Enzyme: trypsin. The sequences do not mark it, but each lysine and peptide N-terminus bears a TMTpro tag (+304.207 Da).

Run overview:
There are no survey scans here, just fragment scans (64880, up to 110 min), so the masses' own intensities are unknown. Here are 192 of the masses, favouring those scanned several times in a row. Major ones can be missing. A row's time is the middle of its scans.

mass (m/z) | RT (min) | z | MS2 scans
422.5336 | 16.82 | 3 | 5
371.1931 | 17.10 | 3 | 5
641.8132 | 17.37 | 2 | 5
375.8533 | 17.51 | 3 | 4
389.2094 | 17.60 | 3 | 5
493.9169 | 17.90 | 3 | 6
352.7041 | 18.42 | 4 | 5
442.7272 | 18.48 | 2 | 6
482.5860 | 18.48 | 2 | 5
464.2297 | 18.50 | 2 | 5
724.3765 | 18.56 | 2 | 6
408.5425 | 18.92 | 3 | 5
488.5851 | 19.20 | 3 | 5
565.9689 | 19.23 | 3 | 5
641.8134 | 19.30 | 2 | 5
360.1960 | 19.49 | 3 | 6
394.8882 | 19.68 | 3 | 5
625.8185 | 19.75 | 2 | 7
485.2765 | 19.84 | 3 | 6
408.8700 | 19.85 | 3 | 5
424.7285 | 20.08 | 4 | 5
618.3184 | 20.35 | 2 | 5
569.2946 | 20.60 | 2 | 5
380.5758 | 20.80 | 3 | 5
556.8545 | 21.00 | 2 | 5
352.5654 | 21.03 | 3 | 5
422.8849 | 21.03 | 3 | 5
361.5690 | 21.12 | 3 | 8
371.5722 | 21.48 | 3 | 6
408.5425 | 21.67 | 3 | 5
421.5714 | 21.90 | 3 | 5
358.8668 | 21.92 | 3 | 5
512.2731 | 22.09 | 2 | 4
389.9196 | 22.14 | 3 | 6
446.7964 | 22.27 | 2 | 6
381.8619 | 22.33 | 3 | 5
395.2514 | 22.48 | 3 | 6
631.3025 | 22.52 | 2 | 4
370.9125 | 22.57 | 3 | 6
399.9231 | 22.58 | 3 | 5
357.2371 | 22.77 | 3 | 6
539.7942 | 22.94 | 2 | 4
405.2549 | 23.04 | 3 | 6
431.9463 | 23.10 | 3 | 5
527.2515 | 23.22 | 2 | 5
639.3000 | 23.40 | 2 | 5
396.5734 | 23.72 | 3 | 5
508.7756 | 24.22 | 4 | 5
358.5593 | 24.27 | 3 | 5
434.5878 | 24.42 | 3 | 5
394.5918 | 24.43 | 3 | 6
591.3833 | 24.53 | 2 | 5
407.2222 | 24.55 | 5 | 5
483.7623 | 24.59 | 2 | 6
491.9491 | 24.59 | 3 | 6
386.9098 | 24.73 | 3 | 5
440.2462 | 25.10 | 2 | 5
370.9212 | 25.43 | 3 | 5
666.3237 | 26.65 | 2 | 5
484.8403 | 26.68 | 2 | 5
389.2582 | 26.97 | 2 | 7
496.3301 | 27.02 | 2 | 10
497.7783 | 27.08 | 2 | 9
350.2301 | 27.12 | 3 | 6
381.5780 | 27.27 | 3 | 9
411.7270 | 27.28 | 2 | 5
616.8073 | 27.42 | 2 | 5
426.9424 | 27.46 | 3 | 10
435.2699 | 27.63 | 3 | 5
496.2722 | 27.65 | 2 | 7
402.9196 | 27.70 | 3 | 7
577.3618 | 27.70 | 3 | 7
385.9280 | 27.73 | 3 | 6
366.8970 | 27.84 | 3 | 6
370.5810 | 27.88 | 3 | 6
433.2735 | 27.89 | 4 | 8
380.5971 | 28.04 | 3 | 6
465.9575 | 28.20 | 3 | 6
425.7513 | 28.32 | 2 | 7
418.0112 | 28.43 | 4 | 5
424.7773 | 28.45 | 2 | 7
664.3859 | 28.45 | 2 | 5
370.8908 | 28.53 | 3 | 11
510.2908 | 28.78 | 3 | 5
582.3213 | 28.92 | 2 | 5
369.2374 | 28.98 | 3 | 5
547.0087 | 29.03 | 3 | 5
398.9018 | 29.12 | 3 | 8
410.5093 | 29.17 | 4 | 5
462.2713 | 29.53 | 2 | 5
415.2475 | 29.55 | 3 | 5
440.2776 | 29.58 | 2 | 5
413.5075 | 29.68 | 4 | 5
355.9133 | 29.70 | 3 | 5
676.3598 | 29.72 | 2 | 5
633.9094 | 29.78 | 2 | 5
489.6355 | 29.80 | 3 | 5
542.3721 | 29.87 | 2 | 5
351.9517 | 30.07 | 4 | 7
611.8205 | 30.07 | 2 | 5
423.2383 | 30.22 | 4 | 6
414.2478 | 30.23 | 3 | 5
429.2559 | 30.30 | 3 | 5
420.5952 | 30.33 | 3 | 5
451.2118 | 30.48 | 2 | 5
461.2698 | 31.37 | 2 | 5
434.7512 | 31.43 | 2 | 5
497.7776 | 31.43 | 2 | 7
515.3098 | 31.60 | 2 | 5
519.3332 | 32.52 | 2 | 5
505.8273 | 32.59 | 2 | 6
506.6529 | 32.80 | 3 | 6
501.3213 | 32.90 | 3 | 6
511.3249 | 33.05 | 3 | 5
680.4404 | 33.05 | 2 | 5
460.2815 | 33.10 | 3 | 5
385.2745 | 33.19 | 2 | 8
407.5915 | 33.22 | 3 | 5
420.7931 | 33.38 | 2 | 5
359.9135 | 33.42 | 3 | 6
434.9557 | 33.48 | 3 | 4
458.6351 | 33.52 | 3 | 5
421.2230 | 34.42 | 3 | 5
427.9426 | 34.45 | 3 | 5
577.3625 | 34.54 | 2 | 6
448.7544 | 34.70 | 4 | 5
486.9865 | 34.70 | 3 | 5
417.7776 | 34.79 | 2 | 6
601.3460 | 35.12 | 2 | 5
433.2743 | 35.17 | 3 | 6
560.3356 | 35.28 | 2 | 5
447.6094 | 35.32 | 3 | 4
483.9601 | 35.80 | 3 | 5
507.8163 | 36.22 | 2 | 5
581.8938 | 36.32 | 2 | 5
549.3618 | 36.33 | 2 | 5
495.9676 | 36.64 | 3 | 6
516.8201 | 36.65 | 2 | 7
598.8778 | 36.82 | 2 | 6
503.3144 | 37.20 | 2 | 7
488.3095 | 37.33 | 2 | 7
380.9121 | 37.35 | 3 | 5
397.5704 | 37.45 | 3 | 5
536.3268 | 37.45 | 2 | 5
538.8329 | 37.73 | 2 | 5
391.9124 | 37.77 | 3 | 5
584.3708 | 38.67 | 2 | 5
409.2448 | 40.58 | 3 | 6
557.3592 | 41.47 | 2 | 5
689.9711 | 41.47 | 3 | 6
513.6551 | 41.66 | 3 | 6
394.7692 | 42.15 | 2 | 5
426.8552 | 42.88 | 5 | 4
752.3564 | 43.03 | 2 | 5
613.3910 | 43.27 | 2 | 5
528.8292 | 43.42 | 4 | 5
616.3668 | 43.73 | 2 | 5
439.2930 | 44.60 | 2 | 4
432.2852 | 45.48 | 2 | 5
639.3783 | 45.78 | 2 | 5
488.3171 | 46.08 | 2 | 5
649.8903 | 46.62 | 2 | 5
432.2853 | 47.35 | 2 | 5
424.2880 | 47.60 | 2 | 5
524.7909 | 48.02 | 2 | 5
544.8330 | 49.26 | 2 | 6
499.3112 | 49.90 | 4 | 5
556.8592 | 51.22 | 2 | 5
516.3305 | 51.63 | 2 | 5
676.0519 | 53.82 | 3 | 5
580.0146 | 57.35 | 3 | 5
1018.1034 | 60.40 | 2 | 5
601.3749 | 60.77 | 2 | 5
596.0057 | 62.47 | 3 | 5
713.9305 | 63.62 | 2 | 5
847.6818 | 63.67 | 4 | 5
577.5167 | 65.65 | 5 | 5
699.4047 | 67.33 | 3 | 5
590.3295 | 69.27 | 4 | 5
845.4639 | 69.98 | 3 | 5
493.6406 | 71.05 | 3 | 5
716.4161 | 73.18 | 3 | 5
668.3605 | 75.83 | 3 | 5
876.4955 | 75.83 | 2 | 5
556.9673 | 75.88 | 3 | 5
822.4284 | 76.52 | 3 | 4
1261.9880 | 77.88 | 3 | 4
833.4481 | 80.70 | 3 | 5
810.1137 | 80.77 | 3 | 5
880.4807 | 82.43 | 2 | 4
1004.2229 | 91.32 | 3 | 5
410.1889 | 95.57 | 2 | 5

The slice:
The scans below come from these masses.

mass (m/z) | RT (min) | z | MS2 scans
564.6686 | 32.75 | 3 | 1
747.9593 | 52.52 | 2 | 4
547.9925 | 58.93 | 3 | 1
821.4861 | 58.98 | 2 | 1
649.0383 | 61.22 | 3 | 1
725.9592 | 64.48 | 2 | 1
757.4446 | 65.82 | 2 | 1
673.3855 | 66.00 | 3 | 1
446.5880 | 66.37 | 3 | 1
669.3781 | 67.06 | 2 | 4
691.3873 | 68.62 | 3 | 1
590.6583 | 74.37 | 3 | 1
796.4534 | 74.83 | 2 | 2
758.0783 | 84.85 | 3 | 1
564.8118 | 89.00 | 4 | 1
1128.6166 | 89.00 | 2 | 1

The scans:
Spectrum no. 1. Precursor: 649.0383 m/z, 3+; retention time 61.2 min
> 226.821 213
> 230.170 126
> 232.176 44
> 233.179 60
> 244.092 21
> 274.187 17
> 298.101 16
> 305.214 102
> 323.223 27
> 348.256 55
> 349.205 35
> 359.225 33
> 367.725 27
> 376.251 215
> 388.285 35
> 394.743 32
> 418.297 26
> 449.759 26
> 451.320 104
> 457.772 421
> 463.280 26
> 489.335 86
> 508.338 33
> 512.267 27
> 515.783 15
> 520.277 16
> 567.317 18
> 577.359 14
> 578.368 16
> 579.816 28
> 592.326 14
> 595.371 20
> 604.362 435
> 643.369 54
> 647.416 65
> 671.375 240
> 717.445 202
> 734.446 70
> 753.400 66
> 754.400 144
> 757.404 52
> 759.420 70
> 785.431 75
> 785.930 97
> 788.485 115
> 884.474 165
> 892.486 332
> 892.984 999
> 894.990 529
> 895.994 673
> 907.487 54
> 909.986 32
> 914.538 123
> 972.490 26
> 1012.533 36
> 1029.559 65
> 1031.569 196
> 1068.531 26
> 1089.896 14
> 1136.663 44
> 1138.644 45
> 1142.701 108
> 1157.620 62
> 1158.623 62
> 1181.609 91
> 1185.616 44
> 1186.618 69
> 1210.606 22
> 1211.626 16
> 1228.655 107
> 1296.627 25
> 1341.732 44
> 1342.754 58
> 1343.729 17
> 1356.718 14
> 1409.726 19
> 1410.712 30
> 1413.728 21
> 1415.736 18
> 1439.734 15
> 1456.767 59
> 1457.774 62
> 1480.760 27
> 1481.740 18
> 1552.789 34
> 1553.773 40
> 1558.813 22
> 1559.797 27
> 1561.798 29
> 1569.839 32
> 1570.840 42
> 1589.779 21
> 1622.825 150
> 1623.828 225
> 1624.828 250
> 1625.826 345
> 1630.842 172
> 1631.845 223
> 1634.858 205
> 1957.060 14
Match: ALDLAQDYSGKR
Match confidence: confident, 99%
Marked peaks: y5 = 914.54; y5(2+) = 457.77; y6 = 1029.56; y7 = 1157.62; y8 = 1228.66; y9 = 1341.73; y9(2+) = 671.38; y10 = 1456.77; y11(2+) = 785.43; b1 = 376.25; b2 = 489.34; b3 = 604.36; b4 = 717.45; b5 = 788.49; b7 = 1031.57; y3-NH3 = 647.42; y4-NH3 = 734.45; y4-NH3(2+) = 367.73; y6-NH3 = 1012.53; y8-NH3 = 1211.63; y10-NH3 = 1439.73; a1 = 348.26; SGK internal = 577.36; tag ion = 305.21; y11(2+)+i = 785.93; y7+i = 1158.62; y10+i = 1457.77

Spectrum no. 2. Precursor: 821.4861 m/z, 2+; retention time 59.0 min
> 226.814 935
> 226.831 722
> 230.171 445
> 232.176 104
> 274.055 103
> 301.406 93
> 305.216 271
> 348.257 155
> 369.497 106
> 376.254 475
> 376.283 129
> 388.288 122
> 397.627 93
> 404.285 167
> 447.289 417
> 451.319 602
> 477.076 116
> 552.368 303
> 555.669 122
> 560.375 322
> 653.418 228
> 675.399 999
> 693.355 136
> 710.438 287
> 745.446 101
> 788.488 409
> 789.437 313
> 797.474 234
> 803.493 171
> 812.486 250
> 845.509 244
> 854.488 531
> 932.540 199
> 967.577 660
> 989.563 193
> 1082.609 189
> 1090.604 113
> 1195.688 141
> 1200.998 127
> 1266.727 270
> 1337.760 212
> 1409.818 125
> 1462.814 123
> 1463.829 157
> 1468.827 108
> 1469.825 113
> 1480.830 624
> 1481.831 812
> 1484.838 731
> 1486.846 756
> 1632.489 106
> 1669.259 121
Match: AALDLGSGTTK
Match confidence: confident, 99%
Marked peaks: y1 = 451.32; y2 = 552.37; y3 = 653.42; y4 = 710.44; y5 = 797.47; y6 = 854.49; y7 = 967.58; y8 = 1082.61; y9 = 1195.69; y10 = 1266.73; b1 = 376.25; b2 = 447.29; b3 = 560.38; b4 = 675.40; b5 = 788.49; b6 = 845.51; b7 = 932.54; b8 = 989.56; b9 = 1090.60; a1 = 348.26; p-H2O(2+) = 812.49; tag ion = 305.22

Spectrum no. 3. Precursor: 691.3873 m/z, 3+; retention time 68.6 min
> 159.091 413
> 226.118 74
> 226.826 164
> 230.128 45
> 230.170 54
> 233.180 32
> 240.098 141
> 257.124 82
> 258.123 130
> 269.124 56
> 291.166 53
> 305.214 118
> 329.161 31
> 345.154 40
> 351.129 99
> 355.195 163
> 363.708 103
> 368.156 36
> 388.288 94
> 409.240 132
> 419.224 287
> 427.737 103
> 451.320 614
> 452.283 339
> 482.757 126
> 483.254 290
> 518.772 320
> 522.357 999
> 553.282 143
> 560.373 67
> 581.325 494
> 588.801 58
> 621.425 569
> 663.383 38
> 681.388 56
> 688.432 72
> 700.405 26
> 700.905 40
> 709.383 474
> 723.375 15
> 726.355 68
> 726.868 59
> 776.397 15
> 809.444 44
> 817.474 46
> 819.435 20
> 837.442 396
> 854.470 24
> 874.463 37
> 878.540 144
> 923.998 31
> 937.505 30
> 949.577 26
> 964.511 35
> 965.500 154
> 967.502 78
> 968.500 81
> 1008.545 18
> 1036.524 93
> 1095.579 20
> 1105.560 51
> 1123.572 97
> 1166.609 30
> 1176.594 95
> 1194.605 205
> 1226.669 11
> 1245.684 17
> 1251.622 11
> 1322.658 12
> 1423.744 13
Match: FEQQQASAWAVAK
Match confidence: confident, 99%
Marked peaks: y1 = 451.32; y2 = 522.36; y3 = 621.43; y5 = 878.54; y6 = 949.58; b1 = 452.28; b2 = 581.33; b3 = 709.38; b4 = 837.44; b5 = 965.50; b7 = 1123.57; b8 = 1194.61; b4-H2O = 819.44; b7-H2O = 1105.56; b8-H2O = 1176.59; a3 = 681.39; a4 = 809.44; a5 = 937.51; a7 = 1095.58; a8 = 1166.61; AW-CO internal = 230.13; QQ internal = 257.12; AW internal = 258.12; AWA internal = 329.16; SAW internal = 345.15; immonium W = 159.09; tag ion = 305.21

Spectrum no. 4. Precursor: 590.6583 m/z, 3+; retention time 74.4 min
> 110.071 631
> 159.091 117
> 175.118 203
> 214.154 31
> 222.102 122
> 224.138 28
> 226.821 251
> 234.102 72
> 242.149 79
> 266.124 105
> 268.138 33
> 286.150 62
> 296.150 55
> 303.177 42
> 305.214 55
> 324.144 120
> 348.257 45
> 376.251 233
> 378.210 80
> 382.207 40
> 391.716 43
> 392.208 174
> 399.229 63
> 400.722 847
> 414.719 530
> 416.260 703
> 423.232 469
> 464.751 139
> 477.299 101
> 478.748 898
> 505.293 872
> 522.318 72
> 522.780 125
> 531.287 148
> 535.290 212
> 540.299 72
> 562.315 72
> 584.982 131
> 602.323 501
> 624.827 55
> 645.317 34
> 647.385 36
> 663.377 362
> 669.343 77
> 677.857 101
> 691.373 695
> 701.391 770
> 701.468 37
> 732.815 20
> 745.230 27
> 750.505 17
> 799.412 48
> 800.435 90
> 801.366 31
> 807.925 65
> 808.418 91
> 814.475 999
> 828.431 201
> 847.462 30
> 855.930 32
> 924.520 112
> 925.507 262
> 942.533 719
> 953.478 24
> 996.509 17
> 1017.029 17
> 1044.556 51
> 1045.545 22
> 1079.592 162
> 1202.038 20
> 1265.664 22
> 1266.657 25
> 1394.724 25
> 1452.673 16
Match: AEWHQLVADLQR
Match confidence: confident, 99%
Marked peaks: y1 = 175.12; y2 = 303.18; y3 = 416.26; y4 = 531.29; y5 = 602.32; y6 = 701.39; y7 = 814.48; y8 = 942.53; y9 = 1079.59; y9(2+) = 540.30; y10 = 1265.66; y11 = 1394.72; b1 = 376.25; b2 = 505.29; b3 = 691.37; b4 = 828.43; b4(2+) = 414.72; b5(2+) = 478.75; b6(2+) = 535.29; b9(2+) = 677.86; y2-NH3 = 286.15; y3-NH3 = 399.23; y8-H2O = 924.52; y8-NH3 = 925.51; y10-NH3(2+) = 624.83; b9-NH3(2+) = 669.34; a1 = 348.26; a2 = 477.30; a3 = 663.38; a4 = 800.44; p-NH3(3+) = 584.98; QL-CO internal = 214.15; QL internal = 242.15; HQ internal = 266.12; WH-CO internal = 296.15; WH internal = 324.14; immonium H = 110.07; immonium W = 159.09; tag ion = 305.21; y10+i = 1266.66

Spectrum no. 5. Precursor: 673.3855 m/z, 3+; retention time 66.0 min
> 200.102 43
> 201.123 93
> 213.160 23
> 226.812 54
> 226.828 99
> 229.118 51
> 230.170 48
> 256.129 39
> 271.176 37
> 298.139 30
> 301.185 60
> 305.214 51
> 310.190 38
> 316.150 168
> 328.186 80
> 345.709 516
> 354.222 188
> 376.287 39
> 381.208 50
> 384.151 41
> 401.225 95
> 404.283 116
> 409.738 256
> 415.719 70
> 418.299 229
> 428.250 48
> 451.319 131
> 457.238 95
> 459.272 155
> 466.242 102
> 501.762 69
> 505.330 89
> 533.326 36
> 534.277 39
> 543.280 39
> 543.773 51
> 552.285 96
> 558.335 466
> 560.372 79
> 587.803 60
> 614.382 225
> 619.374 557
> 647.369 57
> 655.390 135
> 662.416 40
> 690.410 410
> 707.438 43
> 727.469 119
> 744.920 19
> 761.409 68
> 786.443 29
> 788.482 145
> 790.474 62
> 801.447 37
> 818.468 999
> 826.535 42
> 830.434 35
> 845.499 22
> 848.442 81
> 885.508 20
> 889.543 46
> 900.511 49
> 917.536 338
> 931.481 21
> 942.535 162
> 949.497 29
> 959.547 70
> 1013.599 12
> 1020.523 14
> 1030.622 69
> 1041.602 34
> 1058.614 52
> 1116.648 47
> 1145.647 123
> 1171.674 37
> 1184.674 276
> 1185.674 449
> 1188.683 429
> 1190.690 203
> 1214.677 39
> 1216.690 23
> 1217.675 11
Match: IDNNSTATAVLYK
Match confidence: confident, 99%
Marked peaks: y1 = 451.32; y2 = 614.38; y3 = 727.47; y4 = 826.54; b1 = 418.30; b2 = 533.33; b3 = 647.37; b4 = 761.41; b5 = 848.44; b6 = 949.50; b7 = 1020.52; b5-H2O = 830.43; b6-H2O = 931.48; a2 = 505.33; a3 = 619.37; tag ion = 305.21
Likely also present: VGVLDGNVIR, 2+, precursor 673.41. Ions: y5 = 558.34; b3 = 560.37; y7 = 786.44; b5 = 788.48; b6 = 845.50; y9 = 942.54; b7 = 959.55; b8 = 1058.61

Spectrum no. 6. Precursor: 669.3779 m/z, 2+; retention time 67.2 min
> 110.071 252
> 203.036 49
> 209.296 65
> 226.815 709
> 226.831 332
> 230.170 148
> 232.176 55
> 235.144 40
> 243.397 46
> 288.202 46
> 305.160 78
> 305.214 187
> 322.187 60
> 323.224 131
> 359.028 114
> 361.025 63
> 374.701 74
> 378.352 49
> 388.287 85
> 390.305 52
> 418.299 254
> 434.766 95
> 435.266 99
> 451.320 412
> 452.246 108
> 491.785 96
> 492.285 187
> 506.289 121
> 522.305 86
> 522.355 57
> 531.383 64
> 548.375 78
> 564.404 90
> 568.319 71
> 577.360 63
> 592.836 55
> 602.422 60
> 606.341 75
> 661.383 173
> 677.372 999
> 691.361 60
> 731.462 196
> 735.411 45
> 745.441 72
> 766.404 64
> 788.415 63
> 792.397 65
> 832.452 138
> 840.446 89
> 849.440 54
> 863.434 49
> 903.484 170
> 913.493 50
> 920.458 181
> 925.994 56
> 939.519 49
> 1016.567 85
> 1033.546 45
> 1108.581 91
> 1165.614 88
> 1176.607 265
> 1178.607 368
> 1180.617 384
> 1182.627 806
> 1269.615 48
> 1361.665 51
Match: LGADGNALFR
Match confidence: confident, 99%
Marked peaks: y2 = 322.19; y3 = 435.27; y6 = 677.37; y7 = 792.40; y8 = 863.43; y9 = 920.46; b1 = 418.30; b4 = 661.38; b6 = 832.45; b7 = 903.48; b8 = 1016.57; y2-NH3 = 305.16; a1 = 390.31; tag ion = 305.21

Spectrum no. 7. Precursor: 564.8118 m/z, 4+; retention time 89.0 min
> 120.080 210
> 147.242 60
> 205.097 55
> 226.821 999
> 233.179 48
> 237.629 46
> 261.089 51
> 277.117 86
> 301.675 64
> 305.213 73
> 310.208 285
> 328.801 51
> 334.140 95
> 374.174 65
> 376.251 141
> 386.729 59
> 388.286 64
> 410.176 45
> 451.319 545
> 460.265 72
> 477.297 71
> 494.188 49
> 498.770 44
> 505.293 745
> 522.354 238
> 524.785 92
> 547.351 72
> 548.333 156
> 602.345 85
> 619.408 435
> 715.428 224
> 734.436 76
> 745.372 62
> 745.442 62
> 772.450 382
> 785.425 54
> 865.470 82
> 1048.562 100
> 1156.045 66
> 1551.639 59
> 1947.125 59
Match: AEPLGFEMIVMDPAK
Match confidence: confident, 99%
Marked peaks: y1 = 451.32; y2 = 522.35; y3 = 619.41; y3(2+) = 310.21; y4 = 734.44; y5 = 865.47; b1 = 376.25; b2 = 505.29; b3 = 602.35; b4 = 715.43; b5 = 772.45; b7 = 1048.56; a2 = 477.30; GF internal = 205.10; EM internal = 261.09; FE internal = 277.12; GFE internal = 334.14; EMI internal = 374.17; immonium F = 120.08; tag ion = 305.21

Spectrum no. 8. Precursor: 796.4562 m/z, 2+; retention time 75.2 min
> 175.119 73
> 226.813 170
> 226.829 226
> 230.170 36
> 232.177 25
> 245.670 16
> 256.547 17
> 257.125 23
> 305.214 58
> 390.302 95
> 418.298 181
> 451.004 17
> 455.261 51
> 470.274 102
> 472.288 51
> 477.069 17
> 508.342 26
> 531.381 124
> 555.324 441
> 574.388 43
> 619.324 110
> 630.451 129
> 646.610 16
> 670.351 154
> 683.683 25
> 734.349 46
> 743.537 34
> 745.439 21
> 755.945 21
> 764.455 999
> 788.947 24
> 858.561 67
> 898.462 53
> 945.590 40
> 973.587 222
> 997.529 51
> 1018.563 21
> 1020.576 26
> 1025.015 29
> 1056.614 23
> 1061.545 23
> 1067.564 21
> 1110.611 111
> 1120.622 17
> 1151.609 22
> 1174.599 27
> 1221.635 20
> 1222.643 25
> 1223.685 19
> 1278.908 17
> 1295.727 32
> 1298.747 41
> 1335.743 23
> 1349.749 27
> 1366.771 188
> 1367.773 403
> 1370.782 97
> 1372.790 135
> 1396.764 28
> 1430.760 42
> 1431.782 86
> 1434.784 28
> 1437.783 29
Match: ILVIDDM[Oxidation]PSIR
Match confidence: confident, 99%
Marked peaks: y1 = 175.12; y4 = 472.29; y5 = 619.32; y6 = 734.35; b1 = 418.30; b2 = 531.38; b3 = 630.45; b4 = 743.54; b5 = 858.56; b6 = 973.59; b7 = 1120.62; y4-NH3 = 455.26; y5-CH4SO = 555.32; y6-CH4SO = 670.35; y8-CH4SO = 898.46; y9-CH4SO = 997.53; y10-CH4SO = 1110.61; a1 = 390.30; a6 = 945.59; p-CH4SO(2+) = 764.46; tag ion = 305.21

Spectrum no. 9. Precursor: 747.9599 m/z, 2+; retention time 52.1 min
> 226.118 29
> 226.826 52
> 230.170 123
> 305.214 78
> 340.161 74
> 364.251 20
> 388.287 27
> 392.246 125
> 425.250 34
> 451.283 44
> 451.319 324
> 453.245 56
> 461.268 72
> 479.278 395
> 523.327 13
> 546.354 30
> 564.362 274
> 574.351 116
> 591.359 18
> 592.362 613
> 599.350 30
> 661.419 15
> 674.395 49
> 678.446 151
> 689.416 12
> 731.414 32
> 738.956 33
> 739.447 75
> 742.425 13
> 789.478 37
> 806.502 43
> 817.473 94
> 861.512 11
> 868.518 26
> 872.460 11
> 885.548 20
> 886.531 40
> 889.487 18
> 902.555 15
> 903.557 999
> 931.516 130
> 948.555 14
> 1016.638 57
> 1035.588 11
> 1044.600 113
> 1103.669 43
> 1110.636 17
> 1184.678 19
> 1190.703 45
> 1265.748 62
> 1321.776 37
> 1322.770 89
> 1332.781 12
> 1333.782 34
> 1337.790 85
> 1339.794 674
Match: SSIPQNIK
Match confidence: confident, 99%
Marked peaks: y1 = 451.32; y3 = 678.45; y4 = 806.50; y5 = 903.56; y6 = 1016.64; y7 = 1103.67; b1 = 392.25; b2 = 479.28; b3 = 592.36; b4 = 689.42; b5 = 817.47; b6 = 931.52; b7 = 1044.60; y3-NH3 = 661.42; y4-NH3 = 789.48; y5-NH3 = 886.53; b2-H2O = 461.27; b3-H2O = 574.35; a1 = 364.25; a2 = 451.28; a3 = 564.36; p-H2O(2+) = 738.96; p-NH3(2+) = 739.45; PQ internal = 226.12; PQN internal = 340.16; IPQN internal = 453.25; tag ion = 305.21

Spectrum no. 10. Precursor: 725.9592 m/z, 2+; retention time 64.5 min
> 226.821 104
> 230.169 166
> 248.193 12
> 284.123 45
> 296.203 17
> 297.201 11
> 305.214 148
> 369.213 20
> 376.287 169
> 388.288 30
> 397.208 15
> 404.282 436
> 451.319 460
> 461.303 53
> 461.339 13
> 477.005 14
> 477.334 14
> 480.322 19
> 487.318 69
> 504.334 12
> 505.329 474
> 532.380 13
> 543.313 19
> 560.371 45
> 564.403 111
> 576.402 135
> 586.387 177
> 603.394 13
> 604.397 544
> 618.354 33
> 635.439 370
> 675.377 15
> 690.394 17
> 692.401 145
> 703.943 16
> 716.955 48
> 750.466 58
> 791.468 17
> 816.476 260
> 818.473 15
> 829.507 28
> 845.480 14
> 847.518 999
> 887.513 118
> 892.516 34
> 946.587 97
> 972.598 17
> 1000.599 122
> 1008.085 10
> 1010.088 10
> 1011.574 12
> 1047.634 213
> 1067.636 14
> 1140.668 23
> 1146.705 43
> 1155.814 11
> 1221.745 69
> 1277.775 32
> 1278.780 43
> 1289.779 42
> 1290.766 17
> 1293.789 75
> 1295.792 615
Match: VTVPDAIK
Match confidence: confident, 99%
Marked peaks: y1 = 451.32; y2 = 564.40; y3 = 635.44; y4 = 750.47; y5 = 847.52; y6 = 946.59; y7 = 1047.63; b1 = 404.28; b2 = 505.33; b3 = 604.40; b5 = 816.48; b6 = 887.51; b7 = 1000.60; y5-H2O = 829.51; b2-H2O = 487.32; b3-H2O = 586.39; a1 = 376.29; a2 = 477.33; a3 = 576.40; a7 = 972.60; p-H2O(2+) = 716.96; PDA internal = 284.12; PDAI internal = 397.21; tag ion = 305.21

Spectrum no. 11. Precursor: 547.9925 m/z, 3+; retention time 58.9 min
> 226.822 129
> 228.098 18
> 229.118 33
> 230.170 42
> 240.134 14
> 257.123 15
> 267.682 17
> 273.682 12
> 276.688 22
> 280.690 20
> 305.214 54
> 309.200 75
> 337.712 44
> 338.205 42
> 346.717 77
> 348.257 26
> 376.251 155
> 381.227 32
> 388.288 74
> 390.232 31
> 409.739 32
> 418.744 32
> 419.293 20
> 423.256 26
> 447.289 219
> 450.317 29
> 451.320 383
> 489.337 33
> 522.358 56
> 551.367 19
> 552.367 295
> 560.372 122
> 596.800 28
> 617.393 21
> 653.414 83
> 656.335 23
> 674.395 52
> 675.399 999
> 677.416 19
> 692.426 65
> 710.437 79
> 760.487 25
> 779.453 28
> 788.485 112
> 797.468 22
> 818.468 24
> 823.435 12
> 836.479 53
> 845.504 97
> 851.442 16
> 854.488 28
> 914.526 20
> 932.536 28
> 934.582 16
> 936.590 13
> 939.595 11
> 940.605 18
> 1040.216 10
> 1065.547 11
The same neutral mass as scan 2, in a different charge state and at about the same time. The peaks in common include that scan's b6, b7, y1, y2, y3, y4, y5 and y6.
Match: AALDLGSGTTK
Match confidence: confident, 99%
Marked peaks: y1 = 451.32; y2 = 552.37; y2(2+) = 276.69; y3 = 653.41; y4 = 710.44; y5 = 797.47; y6 = 854.49; b1 = 376.25; b2 = 447.29; b3 = 560.37; b4 = 675.40; b5 = 788.49; b6 = 845.50; b7 = 932.54; y2-H2O(2+) = 267.68; y4-H2O = 692.43; y4-H2O(2+) = 346.72; y5-H2O = 779.45; y5-H2O(2+) = 390.23; y6-H2O = 836.48; y6-H2O(2+) = 418.74; b7-H2O = 914.53; a1 = 348.26; a2 = 419.29; a5 = 760.49; LD internal = 229.12; tag ion = 305.21

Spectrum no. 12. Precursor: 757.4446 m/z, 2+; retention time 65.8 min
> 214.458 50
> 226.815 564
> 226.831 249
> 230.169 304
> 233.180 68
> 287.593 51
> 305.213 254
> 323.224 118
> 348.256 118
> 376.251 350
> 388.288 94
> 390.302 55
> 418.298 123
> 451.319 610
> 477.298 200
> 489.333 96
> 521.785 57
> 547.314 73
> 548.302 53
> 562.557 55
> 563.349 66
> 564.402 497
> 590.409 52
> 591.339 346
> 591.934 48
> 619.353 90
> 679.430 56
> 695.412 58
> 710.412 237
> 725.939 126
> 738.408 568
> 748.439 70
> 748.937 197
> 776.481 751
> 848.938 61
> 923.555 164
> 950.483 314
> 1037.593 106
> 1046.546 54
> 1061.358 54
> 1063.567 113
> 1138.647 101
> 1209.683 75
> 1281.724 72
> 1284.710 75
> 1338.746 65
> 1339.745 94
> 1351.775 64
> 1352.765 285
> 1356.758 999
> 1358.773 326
Match: ATNFPDLK
Match confidence: confident, 99%
Marked peaks: y1 = 451.32; y2 = 564.40; y3 = 679.43; y4 = 776.48; y5 = 923.56; y6 = 1037.59; y7 = 1138.65; b1 = 376.25; b2 = 477.30; b3 = 591.34; b4 = 738.41; b6 = 950.48; b7 = 1063.57; b7-NH3 = 1046.55; a1 = 348.26; a3 = 563.35; a4 = 710.41; p-H2O(2+) = 748.44; p-NH3(2+) = 748.94; tag ion = 305.21

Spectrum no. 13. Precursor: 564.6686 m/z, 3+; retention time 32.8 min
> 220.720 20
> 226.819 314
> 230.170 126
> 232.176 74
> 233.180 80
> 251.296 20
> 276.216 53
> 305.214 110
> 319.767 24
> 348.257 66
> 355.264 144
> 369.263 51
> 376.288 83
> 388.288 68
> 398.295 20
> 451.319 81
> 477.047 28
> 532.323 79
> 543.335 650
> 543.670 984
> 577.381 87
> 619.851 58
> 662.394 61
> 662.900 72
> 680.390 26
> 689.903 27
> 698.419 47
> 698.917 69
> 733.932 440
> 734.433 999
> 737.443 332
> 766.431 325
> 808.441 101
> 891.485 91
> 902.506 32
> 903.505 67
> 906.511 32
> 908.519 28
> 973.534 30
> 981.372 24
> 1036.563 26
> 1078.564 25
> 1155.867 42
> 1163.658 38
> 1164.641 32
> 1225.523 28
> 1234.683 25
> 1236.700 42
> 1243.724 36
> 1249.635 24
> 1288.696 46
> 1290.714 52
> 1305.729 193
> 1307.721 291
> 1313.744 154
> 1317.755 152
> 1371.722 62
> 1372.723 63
Match: KM[Oxidation]AGDNK
Match confidence: probable, 90%
Marked peaks: y1 = 451.32; y3 = 680.39; y5 = 808.44; b1(2+) = 369.26; y6-CH4SO = 891.49; p-CH4SO(3+) = 543.34; tag ion = 305.21; p-CH4SO(3+)+i = 543.67

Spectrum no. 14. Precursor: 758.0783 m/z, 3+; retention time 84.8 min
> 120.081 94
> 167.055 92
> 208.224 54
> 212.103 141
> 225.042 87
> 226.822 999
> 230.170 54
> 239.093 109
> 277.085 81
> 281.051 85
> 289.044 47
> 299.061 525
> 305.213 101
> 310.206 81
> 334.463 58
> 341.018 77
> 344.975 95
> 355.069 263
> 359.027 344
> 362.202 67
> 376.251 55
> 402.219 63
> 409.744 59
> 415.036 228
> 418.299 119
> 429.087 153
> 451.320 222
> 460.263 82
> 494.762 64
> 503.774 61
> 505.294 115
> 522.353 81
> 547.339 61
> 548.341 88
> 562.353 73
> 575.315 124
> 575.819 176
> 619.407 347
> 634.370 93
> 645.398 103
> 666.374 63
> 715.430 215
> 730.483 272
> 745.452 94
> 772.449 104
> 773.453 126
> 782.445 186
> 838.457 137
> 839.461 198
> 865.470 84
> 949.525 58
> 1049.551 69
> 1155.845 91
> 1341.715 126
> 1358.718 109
Relative to scan 7, this peptide measures about 15.99 Da heavier. Recurring here: that scan's b2, b4, b5, y1, y2, y3, y3(2+) and y5.
Match: AEPLGFEM[Oxidation]IVMDPAK
Match confidence: probable, 90%
Alternatives: AEPLGFEMIVM[Oxidation]DPAK - unlikely, 5%
The doubt is over which residue is modified.
Marked peaks (best match): y1 = 451.32; y2 = 522.35; y3 = 619.41; y3(2+) = 310.21; y5 = 865.47; b1 = 376.25; b2 = 505.29; b4 = 715.43; b5 = 772.45; immonium F = 120.08; tag ion = 305.21

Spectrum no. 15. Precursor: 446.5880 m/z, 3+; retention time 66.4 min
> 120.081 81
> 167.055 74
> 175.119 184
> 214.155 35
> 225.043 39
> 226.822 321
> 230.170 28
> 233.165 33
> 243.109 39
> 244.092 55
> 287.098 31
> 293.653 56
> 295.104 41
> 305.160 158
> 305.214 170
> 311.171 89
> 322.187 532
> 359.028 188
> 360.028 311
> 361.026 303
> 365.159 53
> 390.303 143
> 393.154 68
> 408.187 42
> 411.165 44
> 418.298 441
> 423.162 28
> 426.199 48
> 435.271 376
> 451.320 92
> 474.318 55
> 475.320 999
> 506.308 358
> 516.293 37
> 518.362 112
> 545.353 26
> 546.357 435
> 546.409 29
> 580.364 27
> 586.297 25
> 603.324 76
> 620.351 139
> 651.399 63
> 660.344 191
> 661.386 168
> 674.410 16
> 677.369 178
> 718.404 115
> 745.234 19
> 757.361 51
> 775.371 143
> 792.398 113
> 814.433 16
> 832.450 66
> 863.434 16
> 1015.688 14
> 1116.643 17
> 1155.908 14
The same neutral mass as scan 6, at another charge. The peaks in common include scan 6's b1, b4, b6, y2, y3, y6, y7 and y8.
Match: LGADGNALFR
Match confidence: confident, 99%
Marked peaks: y1 = 175.12; y2 = 322.19; y3 = 435.27; y4 = 506.31; y5 = 620.35; y6 = 677.37; y7 = 792.40; y8 = 863.43; b1 = 418.30; b2 = 475.32; b3 = 546.36; b4 = 661.39; b5 = 718.40; b6 = 832.45; y2-NH3 = 305.16; y5-NH3 = 603.32; y6-NH3 = 660.34; y7-NH3 = 775.37; b6-H2O = 814.43; a1 = 390.30; a3 = 518.36; GNA internal = 243.11; GAD internal = 244.09; DGN internal = 287.10; immonium F = 120.08; tag ion = 305.21

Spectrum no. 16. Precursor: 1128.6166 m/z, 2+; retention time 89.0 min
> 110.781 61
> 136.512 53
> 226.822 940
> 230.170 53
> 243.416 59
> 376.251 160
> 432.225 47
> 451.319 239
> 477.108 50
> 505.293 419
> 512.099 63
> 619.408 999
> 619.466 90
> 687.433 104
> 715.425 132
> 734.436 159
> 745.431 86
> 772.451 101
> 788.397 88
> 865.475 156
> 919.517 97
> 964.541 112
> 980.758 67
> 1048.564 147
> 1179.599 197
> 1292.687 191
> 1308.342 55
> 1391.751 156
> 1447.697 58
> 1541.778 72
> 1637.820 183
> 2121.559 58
The same neutral mass as scan 7, in a different charge state and at about the same time. Shared peaks include that scan's b2, b4, b5, b7, y1, y3, y4 and y5.
Match: AEPLGFEMIVMDPAK
Match confidence: confident, 99%
Marked peaks: y1 = 451.32; y3 = 619.41; y4 = 734.44; y5 = 865.48; y6 = 964.54; b1 = 376.25; b2 = 505.29; b4 = 715.43; b5 = 772.45; b6 = 919.52; b7 = 1048.56; b8 = 1179.60; b9 = 1292.69; b10 = 1391.75; b12 = 1637.82; a4 = 687.43

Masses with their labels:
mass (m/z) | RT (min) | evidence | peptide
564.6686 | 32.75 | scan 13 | KM[Oxidation]AGDNK
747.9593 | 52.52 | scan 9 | SSIPQNIK
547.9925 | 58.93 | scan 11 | AALDLGSGTTK
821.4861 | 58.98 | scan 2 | AALDLGSGTTK
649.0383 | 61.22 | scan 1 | ALDLAQDYSGKR
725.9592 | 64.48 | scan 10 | VTVPDAIK
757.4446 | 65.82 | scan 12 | ATNFPDLK
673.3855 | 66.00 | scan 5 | IDNNSTATAVLYK
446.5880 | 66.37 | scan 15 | LGADGNALFR
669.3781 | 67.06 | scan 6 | LGADGNALFR
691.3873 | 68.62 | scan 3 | FEQQQASAWAVAK
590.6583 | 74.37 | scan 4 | AEWHQLVADLQR
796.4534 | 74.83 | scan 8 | ILVIDDM[Oxidation]PSIR
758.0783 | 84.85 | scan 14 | AEPLGFEM[Oxidation]IVMDPAK (site uncertain)
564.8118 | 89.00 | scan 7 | AEPLGFEMIVMDPAK
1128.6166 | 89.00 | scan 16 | AEPLGFEMIVMDPAK